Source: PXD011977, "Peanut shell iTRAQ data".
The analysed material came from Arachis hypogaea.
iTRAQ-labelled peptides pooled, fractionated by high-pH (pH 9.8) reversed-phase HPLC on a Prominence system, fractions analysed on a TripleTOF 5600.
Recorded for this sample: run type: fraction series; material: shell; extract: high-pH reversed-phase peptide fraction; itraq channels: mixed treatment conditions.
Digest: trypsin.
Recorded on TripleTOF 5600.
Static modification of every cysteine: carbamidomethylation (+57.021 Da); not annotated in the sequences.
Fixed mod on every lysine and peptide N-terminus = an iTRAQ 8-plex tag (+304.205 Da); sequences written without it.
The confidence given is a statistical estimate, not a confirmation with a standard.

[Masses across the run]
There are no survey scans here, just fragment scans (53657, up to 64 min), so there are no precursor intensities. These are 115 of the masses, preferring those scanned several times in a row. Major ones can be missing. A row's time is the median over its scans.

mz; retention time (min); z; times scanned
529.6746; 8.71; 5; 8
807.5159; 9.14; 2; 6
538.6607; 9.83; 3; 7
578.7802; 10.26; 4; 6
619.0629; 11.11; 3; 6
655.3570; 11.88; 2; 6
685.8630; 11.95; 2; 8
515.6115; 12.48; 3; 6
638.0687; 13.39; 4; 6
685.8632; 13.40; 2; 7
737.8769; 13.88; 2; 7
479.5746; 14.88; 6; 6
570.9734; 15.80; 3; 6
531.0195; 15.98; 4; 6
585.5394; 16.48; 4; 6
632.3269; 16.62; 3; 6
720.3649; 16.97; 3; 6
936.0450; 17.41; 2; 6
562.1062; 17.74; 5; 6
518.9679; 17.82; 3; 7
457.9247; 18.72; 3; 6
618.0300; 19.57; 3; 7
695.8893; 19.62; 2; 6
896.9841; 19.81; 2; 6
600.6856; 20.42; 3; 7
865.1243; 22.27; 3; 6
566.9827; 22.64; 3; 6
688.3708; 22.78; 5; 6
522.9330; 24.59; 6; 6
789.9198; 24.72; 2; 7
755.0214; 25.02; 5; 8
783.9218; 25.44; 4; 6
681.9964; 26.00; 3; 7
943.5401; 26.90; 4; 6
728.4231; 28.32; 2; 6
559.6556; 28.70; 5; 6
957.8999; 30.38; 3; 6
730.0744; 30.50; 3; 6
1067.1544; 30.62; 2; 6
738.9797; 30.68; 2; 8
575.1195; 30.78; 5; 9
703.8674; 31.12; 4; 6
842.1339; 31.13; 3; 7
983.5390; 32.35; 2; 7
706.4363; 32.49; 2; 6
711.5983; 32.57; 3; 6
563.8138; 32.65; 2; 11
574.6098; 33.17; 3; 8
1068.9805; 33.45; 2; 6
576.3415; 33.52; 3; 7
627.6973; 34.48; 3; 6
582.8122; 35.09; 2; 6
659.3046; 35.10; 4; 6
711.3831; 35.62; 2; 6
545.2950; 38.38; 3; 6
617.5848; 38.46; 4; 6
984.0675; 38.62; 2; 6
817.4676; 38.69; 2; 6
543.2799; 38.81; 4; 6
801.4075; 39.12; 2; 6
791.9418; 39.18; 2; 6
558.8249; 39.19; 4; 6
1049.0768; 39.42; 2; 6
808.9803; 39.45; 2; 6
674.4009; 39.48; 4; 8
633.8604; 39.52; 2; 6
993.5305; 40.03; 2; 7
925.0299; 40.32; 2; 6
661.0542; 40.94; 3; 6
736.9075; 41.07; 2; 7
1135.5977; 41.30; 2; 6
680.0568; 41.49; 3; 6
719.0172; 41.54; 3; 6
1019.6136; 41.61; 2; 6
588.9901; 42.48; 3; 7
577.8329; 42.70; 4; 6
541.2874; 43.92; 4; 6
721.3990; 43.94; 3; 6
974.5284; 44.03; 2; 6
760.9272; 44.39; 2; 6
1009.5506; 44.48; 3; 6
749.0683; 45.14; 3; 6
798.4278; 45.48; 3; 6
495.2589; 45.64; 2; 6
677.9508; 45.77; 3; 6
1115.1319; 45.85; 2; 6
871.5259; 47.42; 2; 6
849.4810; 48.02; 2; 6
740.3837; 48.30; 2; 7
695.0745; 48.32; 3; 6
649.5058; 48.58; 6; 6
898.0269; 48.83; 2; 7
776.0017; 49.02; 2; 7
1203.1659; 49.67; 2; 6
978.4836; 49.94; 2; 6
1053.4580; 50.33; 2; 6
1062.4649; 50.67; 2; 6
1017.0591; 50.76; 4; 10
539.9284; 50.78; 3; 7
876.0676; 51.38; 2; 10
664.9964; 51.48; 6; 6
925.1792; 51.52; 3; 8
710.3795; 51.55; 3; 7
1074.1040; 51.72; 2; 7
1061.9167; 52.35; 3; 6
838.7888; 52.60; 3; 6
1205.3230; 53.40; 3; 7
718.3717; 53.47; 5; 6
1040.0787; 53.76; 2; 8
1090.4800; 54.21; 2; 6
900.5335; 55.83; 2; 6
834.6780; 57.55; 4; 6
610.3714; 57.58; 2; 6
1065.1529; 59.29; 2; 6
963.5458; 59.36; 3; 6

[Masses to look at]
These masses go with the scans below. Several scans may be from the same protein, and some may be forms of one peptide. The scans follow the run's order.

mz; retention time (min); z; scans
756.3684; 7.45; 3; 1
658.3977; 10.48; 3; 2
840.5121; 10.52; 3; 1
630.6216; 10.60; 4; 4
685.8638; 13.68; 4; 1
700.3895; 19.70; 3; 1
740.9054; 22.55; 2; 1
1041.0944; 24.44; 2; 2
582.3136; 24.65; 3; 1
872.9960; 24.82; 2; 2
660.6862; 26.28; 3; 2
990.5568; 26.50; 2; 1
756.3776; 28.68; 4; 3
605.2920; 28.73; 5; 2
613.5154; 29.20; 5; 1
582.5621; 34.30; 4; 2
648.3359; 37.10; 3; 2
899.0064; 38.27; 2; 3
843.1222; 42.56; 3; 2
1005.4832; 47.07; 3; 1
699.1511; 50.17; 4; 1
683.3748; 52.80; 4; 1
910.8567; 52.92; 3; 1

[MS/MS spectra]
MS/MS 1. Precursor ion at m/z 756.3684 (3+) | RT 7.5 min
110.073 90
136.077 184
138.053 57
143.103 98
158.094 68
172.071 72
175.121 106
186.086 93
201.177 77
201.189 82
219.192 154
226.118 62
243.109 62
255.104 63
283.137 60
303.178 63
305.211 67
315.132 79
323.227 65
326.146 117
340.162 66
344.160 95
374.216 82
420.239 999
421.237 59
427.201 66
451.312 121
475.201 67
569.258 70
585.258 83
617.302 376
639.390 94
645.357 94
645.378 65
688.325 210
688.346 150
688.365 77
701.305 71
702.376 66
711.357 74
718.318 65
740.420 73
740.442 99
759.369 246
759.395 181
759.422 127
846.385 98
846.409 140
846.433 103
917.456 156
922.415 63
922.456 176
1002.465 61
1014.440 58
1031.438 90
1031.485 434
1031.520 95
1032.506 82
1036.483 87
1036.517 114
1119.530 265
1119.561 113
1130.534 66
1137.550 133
Labelled peaks:
  136.077 imm Y
  158.094 y1-NH3
  175.121 y1
  186.086 internal QG
  226.118 internal PQ
  243.109 internal QGG
  303.178 y2
  305.211 whole tag
  315.132 internal AGGE
  340.162 internal PQGG
  344.160 internal NASA
  374.216 y3
  420.239 b1
  617.302 y6
  645.357 b3
  688.346 y7
  702.376 b4
  759.369 y8
  759.395 b5
  846.409 y9
  917.456 y10
  922.456 b6
  1031.485 y11
  1036.517 b7
  1119.530 b8-H2O
  1130.534 y12
  1137.550 b8
Match: DPQGGYNTVNASAAGGEAQR (confidence 99%)
Protein: Uncharacterized protein (Ahy_A03g015743, A0A445E174)

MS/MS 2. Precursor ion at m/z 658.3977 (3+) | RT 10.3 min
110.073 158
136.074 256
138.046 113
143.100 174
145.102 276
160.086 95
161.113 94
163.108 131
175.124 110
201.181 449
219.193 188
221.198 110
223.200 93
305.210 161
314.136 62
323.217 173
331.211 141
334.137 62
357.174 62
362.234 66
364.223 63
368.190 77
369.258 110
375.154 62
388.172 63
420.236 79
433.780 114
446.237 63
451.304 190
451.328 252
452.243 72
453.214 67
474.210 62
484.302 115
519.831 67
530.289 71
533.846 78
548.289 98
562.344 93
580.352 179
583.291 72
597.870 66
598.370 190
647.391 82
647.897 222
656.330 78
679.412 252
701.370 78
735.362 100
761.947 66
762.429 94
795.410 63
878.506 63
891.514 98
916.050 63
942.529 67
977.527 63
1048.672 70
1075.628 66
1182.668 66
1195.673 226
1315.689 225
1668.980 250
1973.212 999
Labelled peaks:
  305.210 whole tag
  331.211 y3-H2O^2
  369.258 b1^2
  433.780 b2^2
  484.302 b3^2
  533.846 b4^2
  562.344 y2-H2O
  580.352 y2
  598.370 b5^2
  647.897 b6^2
  761.947 b8^2
  1048.672 b4-H2O
Match: KETVEVVEK (confidence 98%)
Protein: Patellin-3 (Ahy_A03g015856, A0A445E1H1)

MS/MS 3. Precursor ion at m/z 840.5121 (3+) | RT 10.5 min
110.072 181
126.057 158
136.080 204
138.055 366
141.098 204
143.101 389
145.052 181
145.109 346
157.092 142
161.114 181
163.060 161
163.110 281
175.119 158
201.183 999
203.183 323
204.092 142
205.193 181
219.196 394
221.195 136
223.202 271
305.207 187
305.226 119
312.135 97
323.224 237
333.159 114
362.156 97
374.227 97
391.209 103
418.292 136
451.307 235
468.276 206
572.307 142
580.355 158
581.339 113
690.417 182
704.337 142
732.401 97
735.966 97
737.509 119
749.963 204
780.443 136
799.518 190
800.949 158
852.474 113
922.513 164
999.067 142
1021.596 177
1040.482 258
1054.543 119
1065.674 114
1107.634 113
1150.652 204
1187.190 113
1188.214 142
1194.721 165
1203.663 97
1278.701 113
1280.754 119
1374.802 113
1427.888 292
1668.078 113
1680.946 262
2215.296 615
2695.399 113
Labelled peaks:
  580.355 y2
  737.509 b1
  749.963 b5^2
  780.443 y4
  799.518 b6^2
  922.513 y6
  1021.596 y7
  1203.663 y9-H2O
  1427.888 b4
Match: KKEEAVAAAEEK (confidence 90%)
Protein: Patellin-3 (Ahy_A03g015856, A0A445E1H1)

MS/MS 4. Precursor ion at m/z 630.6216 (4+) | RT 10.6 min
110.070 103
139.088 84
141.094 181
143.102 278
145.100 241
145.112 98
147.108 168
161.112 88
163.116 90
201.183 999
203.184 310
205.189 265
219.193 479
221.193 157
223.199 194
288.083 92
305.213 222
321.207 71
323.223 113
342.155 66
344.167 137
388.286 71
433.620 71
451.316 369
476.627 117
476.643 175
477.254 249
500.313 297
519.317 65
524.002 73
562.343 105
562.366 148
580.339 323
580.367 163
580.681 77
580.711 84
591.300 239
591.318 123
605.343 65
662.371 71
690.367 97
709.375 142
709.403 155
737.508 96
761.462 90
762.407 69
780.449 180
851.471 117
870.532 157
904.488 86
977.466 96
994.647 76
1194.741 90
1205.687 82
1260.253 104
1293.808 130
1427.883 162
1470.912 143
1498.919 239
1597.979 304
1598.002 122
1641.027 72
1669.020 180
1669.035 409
The same neutral mass as scan 3, at another charge and at about the same time. Shared peaks include that scan's b1, b4, y2 and y4.
Labelled peaks:
  305.213 whole tag
  433.620 b3^3
  451.316 y1
  476.643 b4^3
  500.313 b5^3
  562.343 y2-H2O
  580.367 y2
  709.403 y3
  737.508 b1
  780.449 y4
  851.471 y5
  870.532 b8^2
  904.488 y6-H2O
  1260.253 prec^2
  1427.883 b4
  1498.919 b5
  1598.002 b6
  1641.027 a7
  1669.035 b7
Match: KKEEAVAAAEEK (confidence 99%)
Protein: Patellin-3 (Ahy_A03g015856, A0A445E1H1)

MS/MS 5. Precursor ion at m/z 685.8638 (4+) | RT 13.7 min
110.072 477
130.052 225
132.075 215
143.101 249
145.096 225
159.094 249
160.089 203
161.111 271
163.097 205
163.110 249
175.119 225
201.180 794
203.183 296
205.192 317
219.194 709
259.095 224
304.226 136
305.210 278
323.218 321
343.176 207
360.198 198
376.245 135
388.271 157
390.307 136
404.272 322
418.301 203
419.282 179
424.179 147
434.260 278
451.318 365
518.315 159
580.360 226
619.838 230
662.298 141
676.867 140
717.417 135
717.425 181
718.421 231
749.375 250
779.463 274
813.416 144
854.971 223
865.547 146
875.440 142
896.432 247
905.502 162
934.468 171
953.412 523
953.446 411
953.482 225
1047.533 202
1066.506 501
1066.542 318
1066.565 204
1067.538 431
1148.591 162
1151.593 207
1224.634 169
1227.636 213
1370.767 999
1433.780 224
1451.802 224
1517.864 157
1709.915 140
Labelled peaks:
  110.072 imm H
  159.094 imm W
  305.210 whole tag
  434.260 b1
  451.318 y1
  580.360 y2
  619.838 b5^2
  717.417 y3
  854.971 b9^2
Match: EKQDELTQQWEHEK (confidence 90%)
Protein: Clp R domain-containing protein (Ahy_B10g105633, A0A444X8J1)

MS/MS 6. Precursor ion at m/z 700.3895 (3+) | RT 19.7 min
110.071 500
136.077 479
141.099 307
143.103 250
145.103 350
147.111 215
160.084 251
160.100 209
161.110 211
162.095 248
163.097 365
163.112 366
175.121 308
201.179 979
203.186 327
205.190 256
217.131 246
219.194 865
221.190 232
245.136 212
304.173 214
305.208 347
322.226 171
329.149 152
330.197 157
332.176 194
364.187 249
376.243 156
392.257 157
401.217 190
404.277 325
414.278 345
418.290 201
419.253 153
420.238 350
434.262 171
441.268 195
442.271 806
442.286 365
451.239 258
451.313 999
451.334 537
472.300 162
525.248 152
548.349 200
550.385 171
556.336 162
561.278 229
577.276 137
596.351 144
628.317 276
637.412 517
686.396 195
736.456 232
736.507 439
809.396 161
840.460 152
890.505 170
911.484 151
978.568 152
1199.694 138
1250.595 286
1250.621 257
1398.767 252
Labelled peaks:
  110.071 imm H
  136.077 imm Y
  305.208 whole tag
  414.278 a1
  442.271 b1
  451.239 b5^2
  451.313 y1
  550.385 y2
  561.278 b7^2
  637.412 y3
  686.396 b3
  1250.621 b8
Match: HPFSQYGEIVSVK (confidence 99%)
Protein: RRM domain-containing protein (Ahy_A07g034275, A0A445CBN2)

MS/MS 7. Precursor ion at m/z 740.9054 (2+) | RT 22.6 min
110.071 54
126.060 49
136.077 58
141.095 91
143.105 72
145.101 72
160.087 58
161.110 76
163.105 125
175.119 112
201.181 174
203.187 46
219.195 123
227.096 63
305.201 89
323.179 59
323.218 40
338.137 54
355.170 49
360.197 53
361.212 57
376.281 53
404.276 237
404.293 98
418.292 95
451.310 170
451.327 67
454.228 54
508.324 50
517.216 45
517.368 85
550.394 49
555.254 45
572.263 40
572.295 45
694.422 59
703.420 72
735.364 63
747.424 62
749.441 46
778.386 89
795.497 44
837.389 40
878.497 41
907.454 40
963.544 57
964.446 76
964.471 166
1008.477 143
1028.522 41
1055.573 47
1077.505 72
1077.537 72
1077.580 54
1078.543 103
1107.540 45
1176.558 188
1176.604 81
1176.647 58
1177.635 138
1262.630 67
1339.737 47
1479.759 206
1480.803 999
Labelled peaks:
  175.119 y1
  376.281 a1
  404.276 b1
  454.228 y9^2
  517.368 b2
  703.420 b4
  778.386 y8
  964.446 y10
  1077.537 y11
  1480.803 prec
Match: VLGESAGSMLGR (confidence 90%)
Protein: a variant or close relative of Clp R domain-containing protein (Ahy_B10g105633, A0A444X8J1)

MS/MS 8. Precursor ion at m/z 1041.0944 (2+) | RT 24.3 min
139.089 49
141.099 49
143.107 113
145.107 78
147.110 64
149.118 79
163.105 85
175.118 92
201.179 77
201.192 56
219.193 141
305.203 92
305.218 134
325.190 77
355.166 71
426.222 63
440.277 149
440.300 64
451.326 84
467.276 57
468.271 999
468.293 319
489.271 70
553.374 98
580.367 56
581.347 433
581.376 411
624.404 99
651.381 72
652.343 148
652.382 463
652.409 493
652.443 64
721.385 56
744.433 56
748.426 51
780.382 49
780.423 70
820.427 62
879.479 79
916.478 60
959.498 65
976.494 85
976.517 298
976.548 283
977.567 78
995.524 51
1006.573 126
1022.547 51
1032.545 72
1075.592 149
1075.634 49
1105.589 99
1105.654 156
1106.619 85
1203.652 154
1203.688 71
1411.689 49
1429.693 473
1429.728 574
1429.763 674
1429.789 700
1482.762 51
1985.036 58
Labelled peaks:
  175.118 y1
  440.277 a1
  468.271 b1
  489.271 y5
  553.374 a2
  624.404 a3
  652.343 y6
  652.409 b3
  879.479 y8
  959.498 y9-NH3
  976.517 y9
  1032.545 prec-NH3^2
  1075.592 y10
  1203.652 y11
  1429.728 y13
  1429.789 b10
  1482.762 y14-H2O
Match: YIAPEQVPVQYGGLSR (confidence 99%)
Protein: Patellin-3 (Ahy_A03g015856, A0A445E1H1)

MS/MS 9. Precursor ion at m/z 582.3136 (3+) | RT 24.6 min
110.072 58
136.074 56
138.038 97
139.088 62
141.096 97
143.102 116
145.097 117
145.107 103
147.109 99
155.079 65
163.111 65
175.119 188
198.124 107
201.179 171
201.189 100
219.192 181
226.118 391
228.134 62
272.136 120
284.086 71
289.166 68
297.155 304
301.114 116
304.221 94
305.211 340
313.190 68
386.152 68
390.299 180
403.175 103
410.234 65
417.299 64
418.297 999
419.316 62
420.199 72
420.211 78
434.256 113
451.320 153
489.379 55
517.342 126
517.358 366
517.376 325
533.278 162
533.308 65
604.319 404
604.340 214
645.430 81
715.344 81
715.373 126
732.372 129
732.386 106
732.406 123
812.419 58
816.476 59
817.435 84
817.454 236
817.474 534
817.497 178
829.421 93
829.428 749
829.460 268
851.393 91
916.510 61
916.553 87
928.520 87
Labelled peaks:
  175.119 y1
  198.124 internal PQ-CO
  226.118 internal PQ
  228.134 internal VQ
  272.136 y2-NH3
  289.166 y2
  297.155 internal PQA
  301.114 internal QGD
  305.211 whole tag
  313.190 internal QAL
  390.299 a1
  403.175 y3-NH3
  418.297 b1
  420.199 y3
  489.379 a2
  517.358 b2
  533.278 y4
  604.319 y5
  645.430 b3
  715.344 y6-NH3
  732.386 y6
  812.419 y7-NH3
  817.474 b5
  829.428 y7
  916.553 b6
  928.520 y8
Match: IVQGDVPQALMNR (confidence 99%)
Protein: Clp R domain-containing protein (Ahy_B10g105633, A0A444X8J1)

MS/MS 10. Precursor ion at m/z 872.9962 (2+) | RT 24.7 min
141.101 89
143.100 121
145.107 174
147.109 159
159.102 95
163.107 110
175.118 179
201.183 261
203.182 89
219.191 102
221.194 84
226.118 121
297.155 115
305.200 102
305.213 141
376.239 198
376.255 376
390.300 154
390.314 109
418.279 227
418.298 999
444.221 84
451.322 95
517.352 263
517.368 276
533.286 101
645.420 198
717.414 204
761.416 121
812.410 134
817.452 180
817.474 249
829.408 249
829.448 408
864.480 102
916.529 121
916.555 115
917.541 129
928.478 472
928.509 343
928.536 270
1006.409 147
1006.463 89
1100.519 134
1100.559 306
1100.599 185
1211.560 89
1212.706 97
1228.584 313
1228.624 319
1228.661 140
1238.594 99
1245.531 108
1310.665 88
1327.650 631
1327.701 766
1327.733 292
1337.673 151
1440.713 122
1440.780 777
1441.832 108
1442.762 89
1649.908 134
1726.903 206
The same neutral mass as scan 9, at another charge and at about the same time. Recurring here: scan 9's b1, b2, b3, b5, y1, y4 and y8.
Labelled peaks:
  175.118 y1
  297.155 internal PQA
  305.213 whole tag
  390.300 a1
  418.298 b1
  517.368 b2
  533.286 y4
  645.420 b3
  812.410 y7-NH3
  817.474 b5
  829.448 y7
  864.480 prec-NH3^2
  916.529 b6
  928.509 y8
  1100.559 y10
  1211.560 y11-NH3
  1212.706 b9
  1228.624 y11
  1310.665 y12-NH3
  1327.701 y12
Match: IVQGDVPQALMNR (confidence 99%)
Protein: Clp R domain-containing protein (Ahy_B10g105633, A0A444X8J1)

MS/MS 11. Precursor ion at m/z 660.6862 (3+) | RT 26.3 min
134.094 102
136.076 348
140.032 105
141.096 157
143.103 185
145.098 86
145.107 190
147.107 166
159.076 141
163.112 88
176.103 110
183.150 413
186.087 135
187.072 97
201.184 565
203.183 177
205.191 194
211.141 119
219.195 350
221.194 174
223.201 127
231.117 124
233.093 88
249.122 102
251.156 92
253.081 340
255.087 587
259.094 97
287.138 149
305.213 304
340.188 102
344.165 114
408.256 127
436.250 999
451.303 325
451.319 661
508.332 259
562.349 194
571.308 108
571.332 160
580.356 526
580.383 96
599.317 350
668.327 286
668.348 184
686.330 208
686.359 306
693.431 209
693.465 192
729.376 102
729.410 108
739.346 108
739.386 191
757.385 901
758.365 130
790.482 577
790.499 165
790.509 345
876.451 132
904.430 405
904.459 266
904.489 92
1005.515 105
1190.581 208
Labelled peaks:
  136.076 imm Y
  287.138 internal TGQ
  305.213 whole tag
  340.188 internal PLE
  408.256 a1
  436.250 b1
  451.319 y1
  562.349 y2-H2O
  571.332 a2
  580.356 y2
  599.317 b2
  668.348 b3-H2O
  686.359 b3
  693.431 y3
  739.386 b4-H2O
  757.385 b4
  790.499 y4
  904.459 b5
  1005.515 b6
  1190.581 b8
Match: MYSAFTGQPLEK (confidence 99%)
Protein: ATP-dependent Clp protease proteolytic subunit (Ahy_B03g068129, A0A445A8R5)

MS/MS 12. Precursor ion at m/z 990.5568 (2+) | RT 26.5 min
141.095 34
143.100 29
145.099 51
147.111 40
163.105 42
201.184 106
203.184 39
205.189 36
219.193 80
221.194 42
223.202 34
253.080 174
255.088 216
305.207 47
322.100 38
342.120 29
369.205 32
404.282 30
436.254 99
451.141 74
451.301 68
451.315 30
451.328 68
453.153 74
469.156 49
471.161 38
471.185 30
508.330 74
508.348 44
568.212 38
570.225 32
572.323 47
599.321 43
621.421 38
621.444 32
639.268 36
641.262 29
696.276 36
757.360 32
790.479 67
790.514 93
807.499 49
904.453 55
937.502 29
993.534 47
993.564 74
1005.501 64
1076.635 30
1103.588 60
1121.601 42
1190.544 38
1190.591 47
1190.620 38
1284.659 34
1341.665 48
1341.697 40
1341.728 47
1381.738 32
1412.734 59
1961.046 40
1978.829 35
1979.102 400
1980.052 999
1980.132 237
The same neutral mass as scan 11, at another charge and at about the same time. Recurring here: that scan's b1, b2, b5, b6, b8 and y1.
Labelled peaks:
  436.254 b1
  451.315 y1
  599.321 b2
  904.453 b5
  1005.501 b6
  1076.635 y7
  1190.591 b8
  1381.738 y10
Match: MYSAFTGQPLEK (confidence 90%)
Protein: ATP-dependent Clp protease proteolytic subunit (Ahy_B03g068129, A0A445A8R5)

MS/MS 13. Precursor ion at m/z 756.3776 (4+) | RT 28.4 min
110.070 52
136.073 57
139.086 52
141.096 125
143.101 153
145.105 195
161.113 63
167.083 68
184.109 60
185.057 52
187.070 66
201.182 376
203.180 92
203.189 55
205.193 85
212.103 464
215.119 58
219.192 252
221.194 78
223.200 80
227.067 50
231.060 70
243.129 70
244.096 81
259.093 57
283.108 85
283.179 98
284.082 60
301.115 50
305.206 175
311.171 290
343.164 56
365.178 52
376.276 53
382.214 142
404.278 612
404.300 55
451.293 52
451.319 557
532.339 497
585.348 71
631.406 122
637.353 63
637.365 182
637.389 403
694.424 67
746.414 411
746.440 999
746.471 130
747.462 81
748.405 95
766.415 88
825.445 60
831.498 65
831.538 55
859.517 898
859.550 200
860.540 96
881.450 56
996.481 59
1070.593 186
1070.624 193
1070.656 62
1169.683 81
Labelled peaks:
  184.109 internal PN-CO
  187.070 internal EG
  212.103 internal PN
  231.060 internal DD
  259.093 internal EE
  301.115 internal EGN
  311.171 internal PNV
  343.164 internal QVD
  404.278 b1
  451.319 y1
  532.339 b2
  631.406 b3
  637.389 y3
  746.440 b4
  748.405 y4-H2O
  766.415 y4
  859.517 b5
  881.450 y5
  996.481 y6
  1070.624 b7
  1169.683 b8
Match: VQVDIPNVALEGNEEDDDEGEK (confidence 99%)
Protein: Mitochondrial glycoprotein (Ahy_A04g019605, A0A445DGA7)

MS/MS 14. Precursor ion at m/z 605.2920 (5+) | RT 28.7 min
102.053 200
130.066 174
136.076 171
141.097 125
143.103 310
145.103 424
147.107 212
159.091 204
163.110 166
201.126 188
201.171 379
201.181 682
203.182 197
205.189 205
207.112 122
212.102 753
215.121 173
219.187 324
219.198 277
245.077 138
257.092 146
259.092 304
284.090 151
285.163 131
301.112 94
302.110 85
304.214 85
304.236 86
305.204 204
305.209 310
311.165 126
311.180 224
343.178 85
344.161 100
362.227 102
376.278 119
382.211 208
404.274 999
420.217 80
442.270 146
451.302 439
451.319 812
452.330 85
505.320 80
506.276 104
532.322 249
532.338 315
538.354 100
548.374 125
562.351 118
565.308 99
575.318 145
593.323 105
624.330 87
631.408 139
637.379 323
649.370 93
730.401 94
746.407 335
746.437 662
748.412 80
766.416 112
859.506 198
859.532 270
Same neutral mass as scan 13, in a different charge state and at about the same time. Recurring here: that scan's b1, b2, b3, b4, b5, y1, y3 and y4.
Labelled peaks:
  102.053 imm E
  301.112 internal EGN
  382.211 internal PNVA
  404.274 b1
  451.319 y1
  532.338 b2
  562.351 y2-H2O
  624.330 internal PNVALE
  631.408 b3
  637.379 y3
  746.437 b4
  748.412 y4-H2O
  766.416 y4
  859.532 b5
Match: VQVDIPNVALEGNEEDDDEGEK (confidence 90%)
Protein: Mitochondrial glycoprotein (Ahy_A04g019605, A0A445DGA7)

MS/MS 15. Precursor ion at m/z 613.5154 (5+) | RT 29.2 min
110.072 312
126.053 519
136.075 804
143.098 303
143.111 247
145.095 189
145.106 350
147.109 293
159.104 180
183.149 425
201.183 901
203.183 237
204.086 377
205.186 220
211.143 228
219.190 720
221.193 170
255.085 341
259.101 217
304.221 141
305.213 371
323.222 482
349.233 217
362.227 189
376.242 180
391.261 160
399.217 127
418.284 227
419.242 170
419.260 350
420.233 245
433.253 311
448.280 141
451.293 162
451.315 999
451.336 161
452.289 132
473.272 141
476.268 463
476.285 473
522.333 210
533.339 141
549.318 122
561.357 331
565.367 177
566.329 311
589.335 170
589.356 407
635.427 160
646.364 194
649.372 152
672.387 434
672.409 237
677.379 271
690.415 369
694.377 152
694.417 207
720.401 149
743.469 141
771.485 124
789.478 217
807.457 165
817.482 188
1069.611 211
Labelled peaks: -
Match: no confident match

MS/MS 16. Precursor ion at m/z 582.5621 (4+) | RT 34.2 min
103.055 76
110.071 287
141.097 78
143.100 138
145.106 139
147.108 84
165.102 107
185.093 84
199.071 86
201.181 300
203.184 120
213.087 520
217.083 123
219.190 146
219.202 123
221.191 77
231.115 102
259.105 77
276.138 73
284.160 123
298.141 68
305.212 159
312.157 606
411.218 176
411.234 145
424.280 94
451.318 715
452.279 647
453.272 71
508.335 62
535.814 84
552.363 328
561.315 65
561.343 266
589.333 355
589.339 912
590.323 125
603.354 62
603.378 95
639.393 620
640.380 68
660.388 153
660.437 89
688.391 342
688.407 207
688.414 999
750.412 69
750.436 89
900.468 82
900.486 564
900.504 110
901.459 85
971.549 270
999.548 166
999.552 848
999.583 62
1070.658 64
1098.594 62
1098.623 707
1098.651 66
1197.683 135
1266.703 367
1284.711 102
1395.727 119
Labelled peaks: -
Match: unidentified

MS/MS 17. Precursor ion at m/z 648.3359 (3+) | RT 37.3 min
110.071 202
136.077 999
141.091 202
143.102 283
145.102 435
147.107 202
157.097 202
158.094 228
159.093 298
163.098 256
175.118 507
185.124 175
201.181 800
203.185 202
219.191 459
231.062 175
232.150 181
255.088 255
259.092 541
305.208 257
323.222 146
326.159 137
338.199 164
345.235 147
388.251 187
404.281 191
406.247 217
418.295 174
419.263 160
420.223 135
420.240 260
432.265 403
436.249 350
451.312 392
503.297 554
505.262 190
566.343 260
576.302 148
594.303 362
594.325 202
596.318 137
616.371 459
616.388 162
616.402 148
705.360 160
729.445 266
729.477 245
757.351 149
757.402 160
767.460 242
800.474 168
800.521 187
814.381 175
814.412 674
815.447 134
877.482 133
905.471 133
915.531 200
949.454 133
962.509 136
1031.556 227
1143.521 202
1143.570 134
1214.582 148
Labelled peaks:
  136.077 imm Y
  158.094 y1-NH3
  175.118 y1
  436.249 b1
  503.297 y5
  576.302 b3-H2O
  594.325 b3
  616.371 y6
  814.412 b5
  915.531 y9
  1143.521 b8
  1214.582 b9
Match: MSAYGVDDALLASAVR (confidence 99%)
Protein: RRM domain-containing protein (Ahy_A08g038727, A0A445BU71)

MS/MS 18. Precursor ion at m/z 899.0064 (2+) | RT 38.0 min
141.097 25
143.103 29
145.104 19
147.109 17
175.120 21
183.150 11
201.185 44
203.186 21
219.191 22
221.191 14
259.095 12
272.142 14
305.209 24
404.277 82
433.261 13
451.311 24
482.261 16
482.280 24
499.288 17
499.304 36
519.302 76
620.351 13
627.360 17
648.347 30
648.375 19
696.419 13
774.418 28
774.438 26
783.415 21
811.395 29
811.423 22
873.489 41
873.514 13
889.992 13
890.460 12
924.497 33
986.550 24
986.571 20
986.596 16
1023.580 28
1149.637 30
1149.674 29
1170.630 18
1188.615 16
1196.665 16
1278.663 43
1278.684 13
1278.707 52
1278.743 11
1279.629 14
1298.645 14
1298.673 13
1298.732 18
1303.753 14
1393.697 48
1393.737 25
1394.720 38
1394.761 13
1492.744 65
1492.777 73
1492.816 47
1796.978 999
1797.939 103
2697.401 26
Labelled peaks:
  175.120 y1
  305.209 whole tag
  404.277 b1
  482.280 y4-NH3
  499.304 y4
  519.302 b2
  620.351 a3
  627.360 y5
  648.347 b3
  774.418 y6
  783.415 a4
  811.423 b4
  873.489 y7
  889.992 prec-H2O^2
  924.497 b5
  986.571 y8
  1023.580 b6
  1149.637 y9
  1170.630 b7
  1278.684 y10
  1298.673 b8
  1393.697 y11
  1796.978 prec
Match: VDEYIVFQPLNR (confidence 99%)
Protein: Clp R domain-containing protein (Ahy_B10g105633, A0A444X8J1)

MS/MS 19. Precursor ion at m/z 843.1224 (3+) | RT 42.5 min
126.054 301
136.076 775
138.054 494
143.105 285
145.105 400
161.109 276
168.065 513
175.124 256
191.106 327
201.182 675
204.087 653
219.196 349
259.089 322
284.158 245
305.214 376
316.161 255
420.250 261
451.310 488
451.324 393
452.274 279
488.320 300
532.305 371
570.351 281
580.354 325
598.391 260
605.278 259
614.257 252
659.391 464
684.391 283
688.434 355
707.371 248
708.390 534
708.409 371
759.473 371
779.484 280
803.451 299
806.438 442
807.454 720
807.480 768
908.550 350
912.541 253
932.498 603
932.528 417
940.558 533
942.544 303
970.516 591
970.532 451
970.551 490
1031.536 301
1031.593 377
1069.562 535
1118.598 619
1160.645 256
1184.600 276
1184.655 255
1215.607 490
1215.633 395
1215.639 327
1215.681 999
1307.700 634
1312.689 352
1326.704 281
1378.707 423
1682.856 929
Labelled peaks:
  136.076 imm Y
  284.158 internal PSV
  452.274 b1
  488.320 y4
  570.351 y5-NH3
  688.434 y6
  708.390 b3
  803.451 y7
  807.454 b4
  932.498 y8
  970.532 b5
  1031.593 y9
  1118.598 y10
  1184.600 b7
  1215.639 y11
  1312.689 b8
  1326.704 y12-NH3
Match: FQQVYVDQPSVEDTVSILR (confidence 99%)
Protein: Clp R domain-containing protein (Ahy_B10g105633, A0A444X8J1)

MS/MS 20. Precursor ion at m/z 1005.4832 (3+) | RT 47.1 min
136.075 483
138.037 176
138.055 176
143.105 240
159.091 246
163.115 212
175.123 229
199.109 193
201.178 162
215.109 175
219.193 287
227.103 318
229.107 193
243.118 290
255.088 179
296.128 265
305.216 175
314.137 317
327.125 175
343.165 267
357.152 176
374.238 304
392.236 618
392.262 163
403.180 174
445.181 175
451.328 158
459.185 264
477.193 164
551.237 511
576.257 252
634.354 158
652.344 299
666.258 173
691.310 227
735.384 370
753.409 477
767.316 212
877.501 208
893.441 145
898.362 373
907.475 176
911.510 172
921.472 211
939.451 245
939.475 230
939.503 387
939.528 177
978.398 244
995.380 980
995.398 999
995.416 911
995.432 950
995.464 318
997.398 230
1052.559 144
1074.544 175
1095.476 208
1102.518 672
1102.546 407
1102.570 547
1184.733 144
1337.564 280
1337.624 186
Labelled peaks:
  136.075 imm Y
  159.091 imm W
  403.180 y3-NH3
  477.193 internal YPES
  551.237 y4
  634.354 b3-H2O
  666.258 y5
  735.384 b4-H2O
  753.409 b4
  767.316 y6
  898.362 y7
  921.472 b5-H2O
  939.475 b5
  978.398 y8-NH3
  995.416 y8
  1102.546 b6
  1337.564 y11
Match: SPYTWYPESYVDQVPMTDMNMR (confidence 90%)
Protein: Fibronectin type III-like domain-containing protein (Ahy_A09g042224, A0A445BF88)

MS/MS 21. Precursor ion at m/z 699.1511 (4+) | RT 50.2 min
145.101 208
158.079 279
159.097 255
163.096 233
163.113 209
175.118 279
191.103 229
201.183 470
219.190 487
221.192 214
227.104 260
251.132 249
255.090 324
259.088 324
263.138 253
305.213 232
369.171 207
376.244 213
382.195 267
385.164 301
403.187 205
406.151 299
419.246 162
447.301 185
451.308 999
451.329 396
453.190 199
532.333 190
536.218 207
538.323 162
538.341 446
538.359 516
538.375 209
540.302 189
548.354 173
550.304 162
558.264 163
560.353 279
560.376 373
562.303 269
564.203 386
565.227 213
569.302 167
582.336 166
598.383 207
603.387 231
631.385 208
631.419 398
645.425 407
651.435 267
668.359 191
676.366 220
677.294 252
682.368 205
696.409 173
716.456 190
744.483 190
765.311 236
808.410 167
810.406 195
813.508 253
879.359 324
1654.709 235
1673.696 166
Labelled peaks:
  305.213 whole tag
  376.244 b1
  538.359 y2
  560.376 b3
  631.419 b4
  651.435 y3
  744.483 b5
  813.508 b6-H2O
Match: AAIAISVSEVTQTPEVLELSK (confidence 90%)
Protein: RNA-binding protein Luc7-like 2 (Ahy_A04g018005, A0A445DCL9)

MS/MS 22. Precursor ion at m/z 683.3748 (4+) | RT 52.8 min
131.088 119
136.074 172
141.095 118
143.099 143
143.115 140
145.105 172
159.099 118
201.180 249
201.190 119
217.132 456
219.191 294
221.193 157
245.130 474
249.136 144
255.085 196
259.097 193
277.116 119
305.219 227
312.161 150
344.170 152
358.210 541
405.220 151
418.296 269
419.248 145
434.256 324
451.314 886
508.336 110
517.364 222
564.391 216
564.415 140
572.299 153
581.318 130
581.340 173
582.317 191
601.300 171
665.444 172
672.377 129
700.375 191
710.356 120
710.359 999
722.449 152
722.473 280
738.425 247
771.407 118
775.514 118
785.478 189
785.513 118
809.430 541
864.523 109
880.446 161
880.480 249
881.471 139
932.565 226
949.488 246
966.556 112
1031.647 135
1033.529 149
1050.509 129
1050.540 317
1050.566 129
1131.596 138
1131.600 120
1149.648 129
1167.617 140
Labelled peaks:
  358.210 internal PFL
  434.256 b1
  451.314 y1
  564.391 y2
  581.318 b2
  665.444 y3
  710.359 b3
  722.473 y4
  809.430 b4
  880.480 b5
  949.488 b6-H2O
  1050.540 b7-H2O
  1167.617 b8
Match: EFEVASTVPFLVDGAAAGTLK (confidence 90%)
Protein: Carboxypeptidase (Ahy_B08g094020, A0A444Y7W6)

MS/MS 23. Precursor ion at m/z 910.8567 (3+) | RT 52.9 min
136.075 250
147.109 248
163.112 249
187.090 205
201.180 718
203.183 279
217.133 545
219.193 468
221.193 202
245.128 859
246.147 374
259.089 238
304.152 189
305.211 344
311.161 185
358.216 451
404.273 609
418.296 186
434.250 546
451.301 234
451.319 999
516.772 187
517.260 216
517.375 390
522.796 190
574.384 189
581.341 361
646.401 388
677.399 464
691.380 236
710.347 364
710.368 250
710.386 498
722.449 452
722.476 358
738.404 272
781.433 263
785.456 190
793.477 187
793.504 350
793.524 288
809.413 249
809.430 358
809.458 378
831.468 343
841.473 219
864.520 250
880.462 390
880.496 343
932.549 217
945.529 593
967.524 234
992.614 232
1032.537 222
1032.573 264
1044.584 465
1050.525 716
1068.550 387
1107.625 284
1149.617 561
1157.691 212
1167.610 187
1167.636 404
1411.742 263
Same neutral mass as scan 22, in a different charge state and at about the same time. Shared peaks include that scan's b1, b3, b4, b5, b8, y1 and y4.
Labelled peaks:
  305.211 whole tag
  434.250 b1
  451.319 y1
  710.368 b3
  722.476 y4
  781.433 a4
  793.504 y5
  809.430 b4
  880.462 b5
  992.614 y8
  1050.525 b7-H2O
  1068.550 b7
  1107.625 y9
  1149.617 b8-H2O
  1167.610 b8
  1411.742 b10
Match: EFEVASTVPFLVDGAAAGTLK (confidence 99%)
Protein: Carboxypeptidase (Ahy_B08g094020, A0A444Y7W6)

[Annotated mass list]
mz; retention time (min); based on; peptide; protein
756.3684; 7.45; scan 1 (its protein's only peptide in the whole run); DPQGGYNTVNASAAGGEAQR; Uncharacterized protein (A0A445E174) (rests on one peptide)
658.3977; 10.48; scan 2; KETVEVVEK; Patellin-3 (A0A445E1H1)
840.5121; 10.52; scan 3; KKEEAVAAAEEK; Patellin-3 (A0A445E1H1)
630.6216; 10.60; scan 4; KKEEAVAAAEEK; Patellin-3 (A0A445E1H1)
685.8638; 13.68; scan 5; EKQDELTQQWEHEK; Clp R domain-containing protein (A0A444X8J1)
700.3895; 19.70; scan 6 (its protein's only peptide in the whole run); HPFSQYGEIVSVK; RRM domain-containing protein (A0A445CBN2) (rests on one peptide)
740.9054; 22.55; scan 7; VLGESAGSMLGR; a variant or close relative of Clp R domain-containing protein (A0A444X8J1)
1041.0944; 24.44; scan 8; YIAPEQVPVQYGGLSR; Patellin-3 (A0A445E1H1)
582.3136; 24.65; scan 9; IVQGDVPQALMNR; Clp R domain-containing protein (A0A444X8J1)
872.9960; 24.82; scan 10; IVQGDVPQALMNR; Clp R domain-containing protein (A0A444X8J1)
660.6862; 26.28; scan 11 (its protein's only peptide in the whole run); MYSAFTGQPLEK; ATP-dependent Clp protease proteolytic subunit (A0A445A8R5) (rests on one peptide)
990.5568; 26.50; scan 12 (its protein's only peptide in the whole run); MYSAFTGQPLEK; ATP-dependent Clp protease proteolytic subunit (A0A445A8R5) (rests on one peptide)
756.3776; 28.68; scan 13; VQVDIPNVALEGNEEDDDEGEK; Mitochondrial glycoprotein (A0A445DGA7)
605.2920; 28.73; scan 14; VQVDIPNVALEGNEEDDDEGEK; Mitochondrial glycoprotein (A0A445DGA7)
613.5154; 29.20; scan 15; no label; -
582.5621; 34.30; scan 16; no label; -
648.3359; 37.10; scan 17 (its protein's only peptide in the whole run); MSAYGVDDALLASAVR; RRM domain-containing protein (A0A445BU71) (rests on one peptide)
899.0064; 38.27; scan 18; VDEYIVFQPLNR; Clp R domain-containing protein (A0A444X8J1)
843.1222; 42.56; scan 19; FQQVYVDQPSVEDTVSILR; Clp R domain-containing protein (A0A444X8J1)
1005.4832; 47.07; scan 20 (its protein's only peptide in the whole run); SPYTWYPESYVDQVPMTDMNMR; Fibronectin type III-like domain-containing protein (A0A445BF88) (rests on one peptide)
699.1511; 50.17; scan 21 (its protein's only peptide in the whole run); AAIAISVSEVTQTPEVLELSK; RNA-binding protein Luc7-like 2 (A0A445DCL9) (rests on one peptide)
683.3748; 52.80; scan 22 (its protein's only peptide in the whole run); EFEVASTVPFLVDGAAAGTLK; Carboxypeptidase (A0A444Y7W6) (rests on one peptide)
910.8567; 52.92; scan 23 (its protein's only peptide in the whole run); EFEVASTVPFLVDGAAAGTLK; Carboxypeptidase (A0A444Y7W6) (rests on one peptide)

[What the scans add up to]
- Scans 2, 3, 4 and 8: 3 peptides of Patellin-3 (Ahy_A03g015856, A0A445E1H1). These scans cover residues 137-148, 222-230 and 492-507 of its 622 residues.
- Scans 5, 7, 9, 10, 18 and 19: 5 peptides of Clp R domain-containing protein (Ahy_B10g105633, A0A444X8J1) or of its close relatives.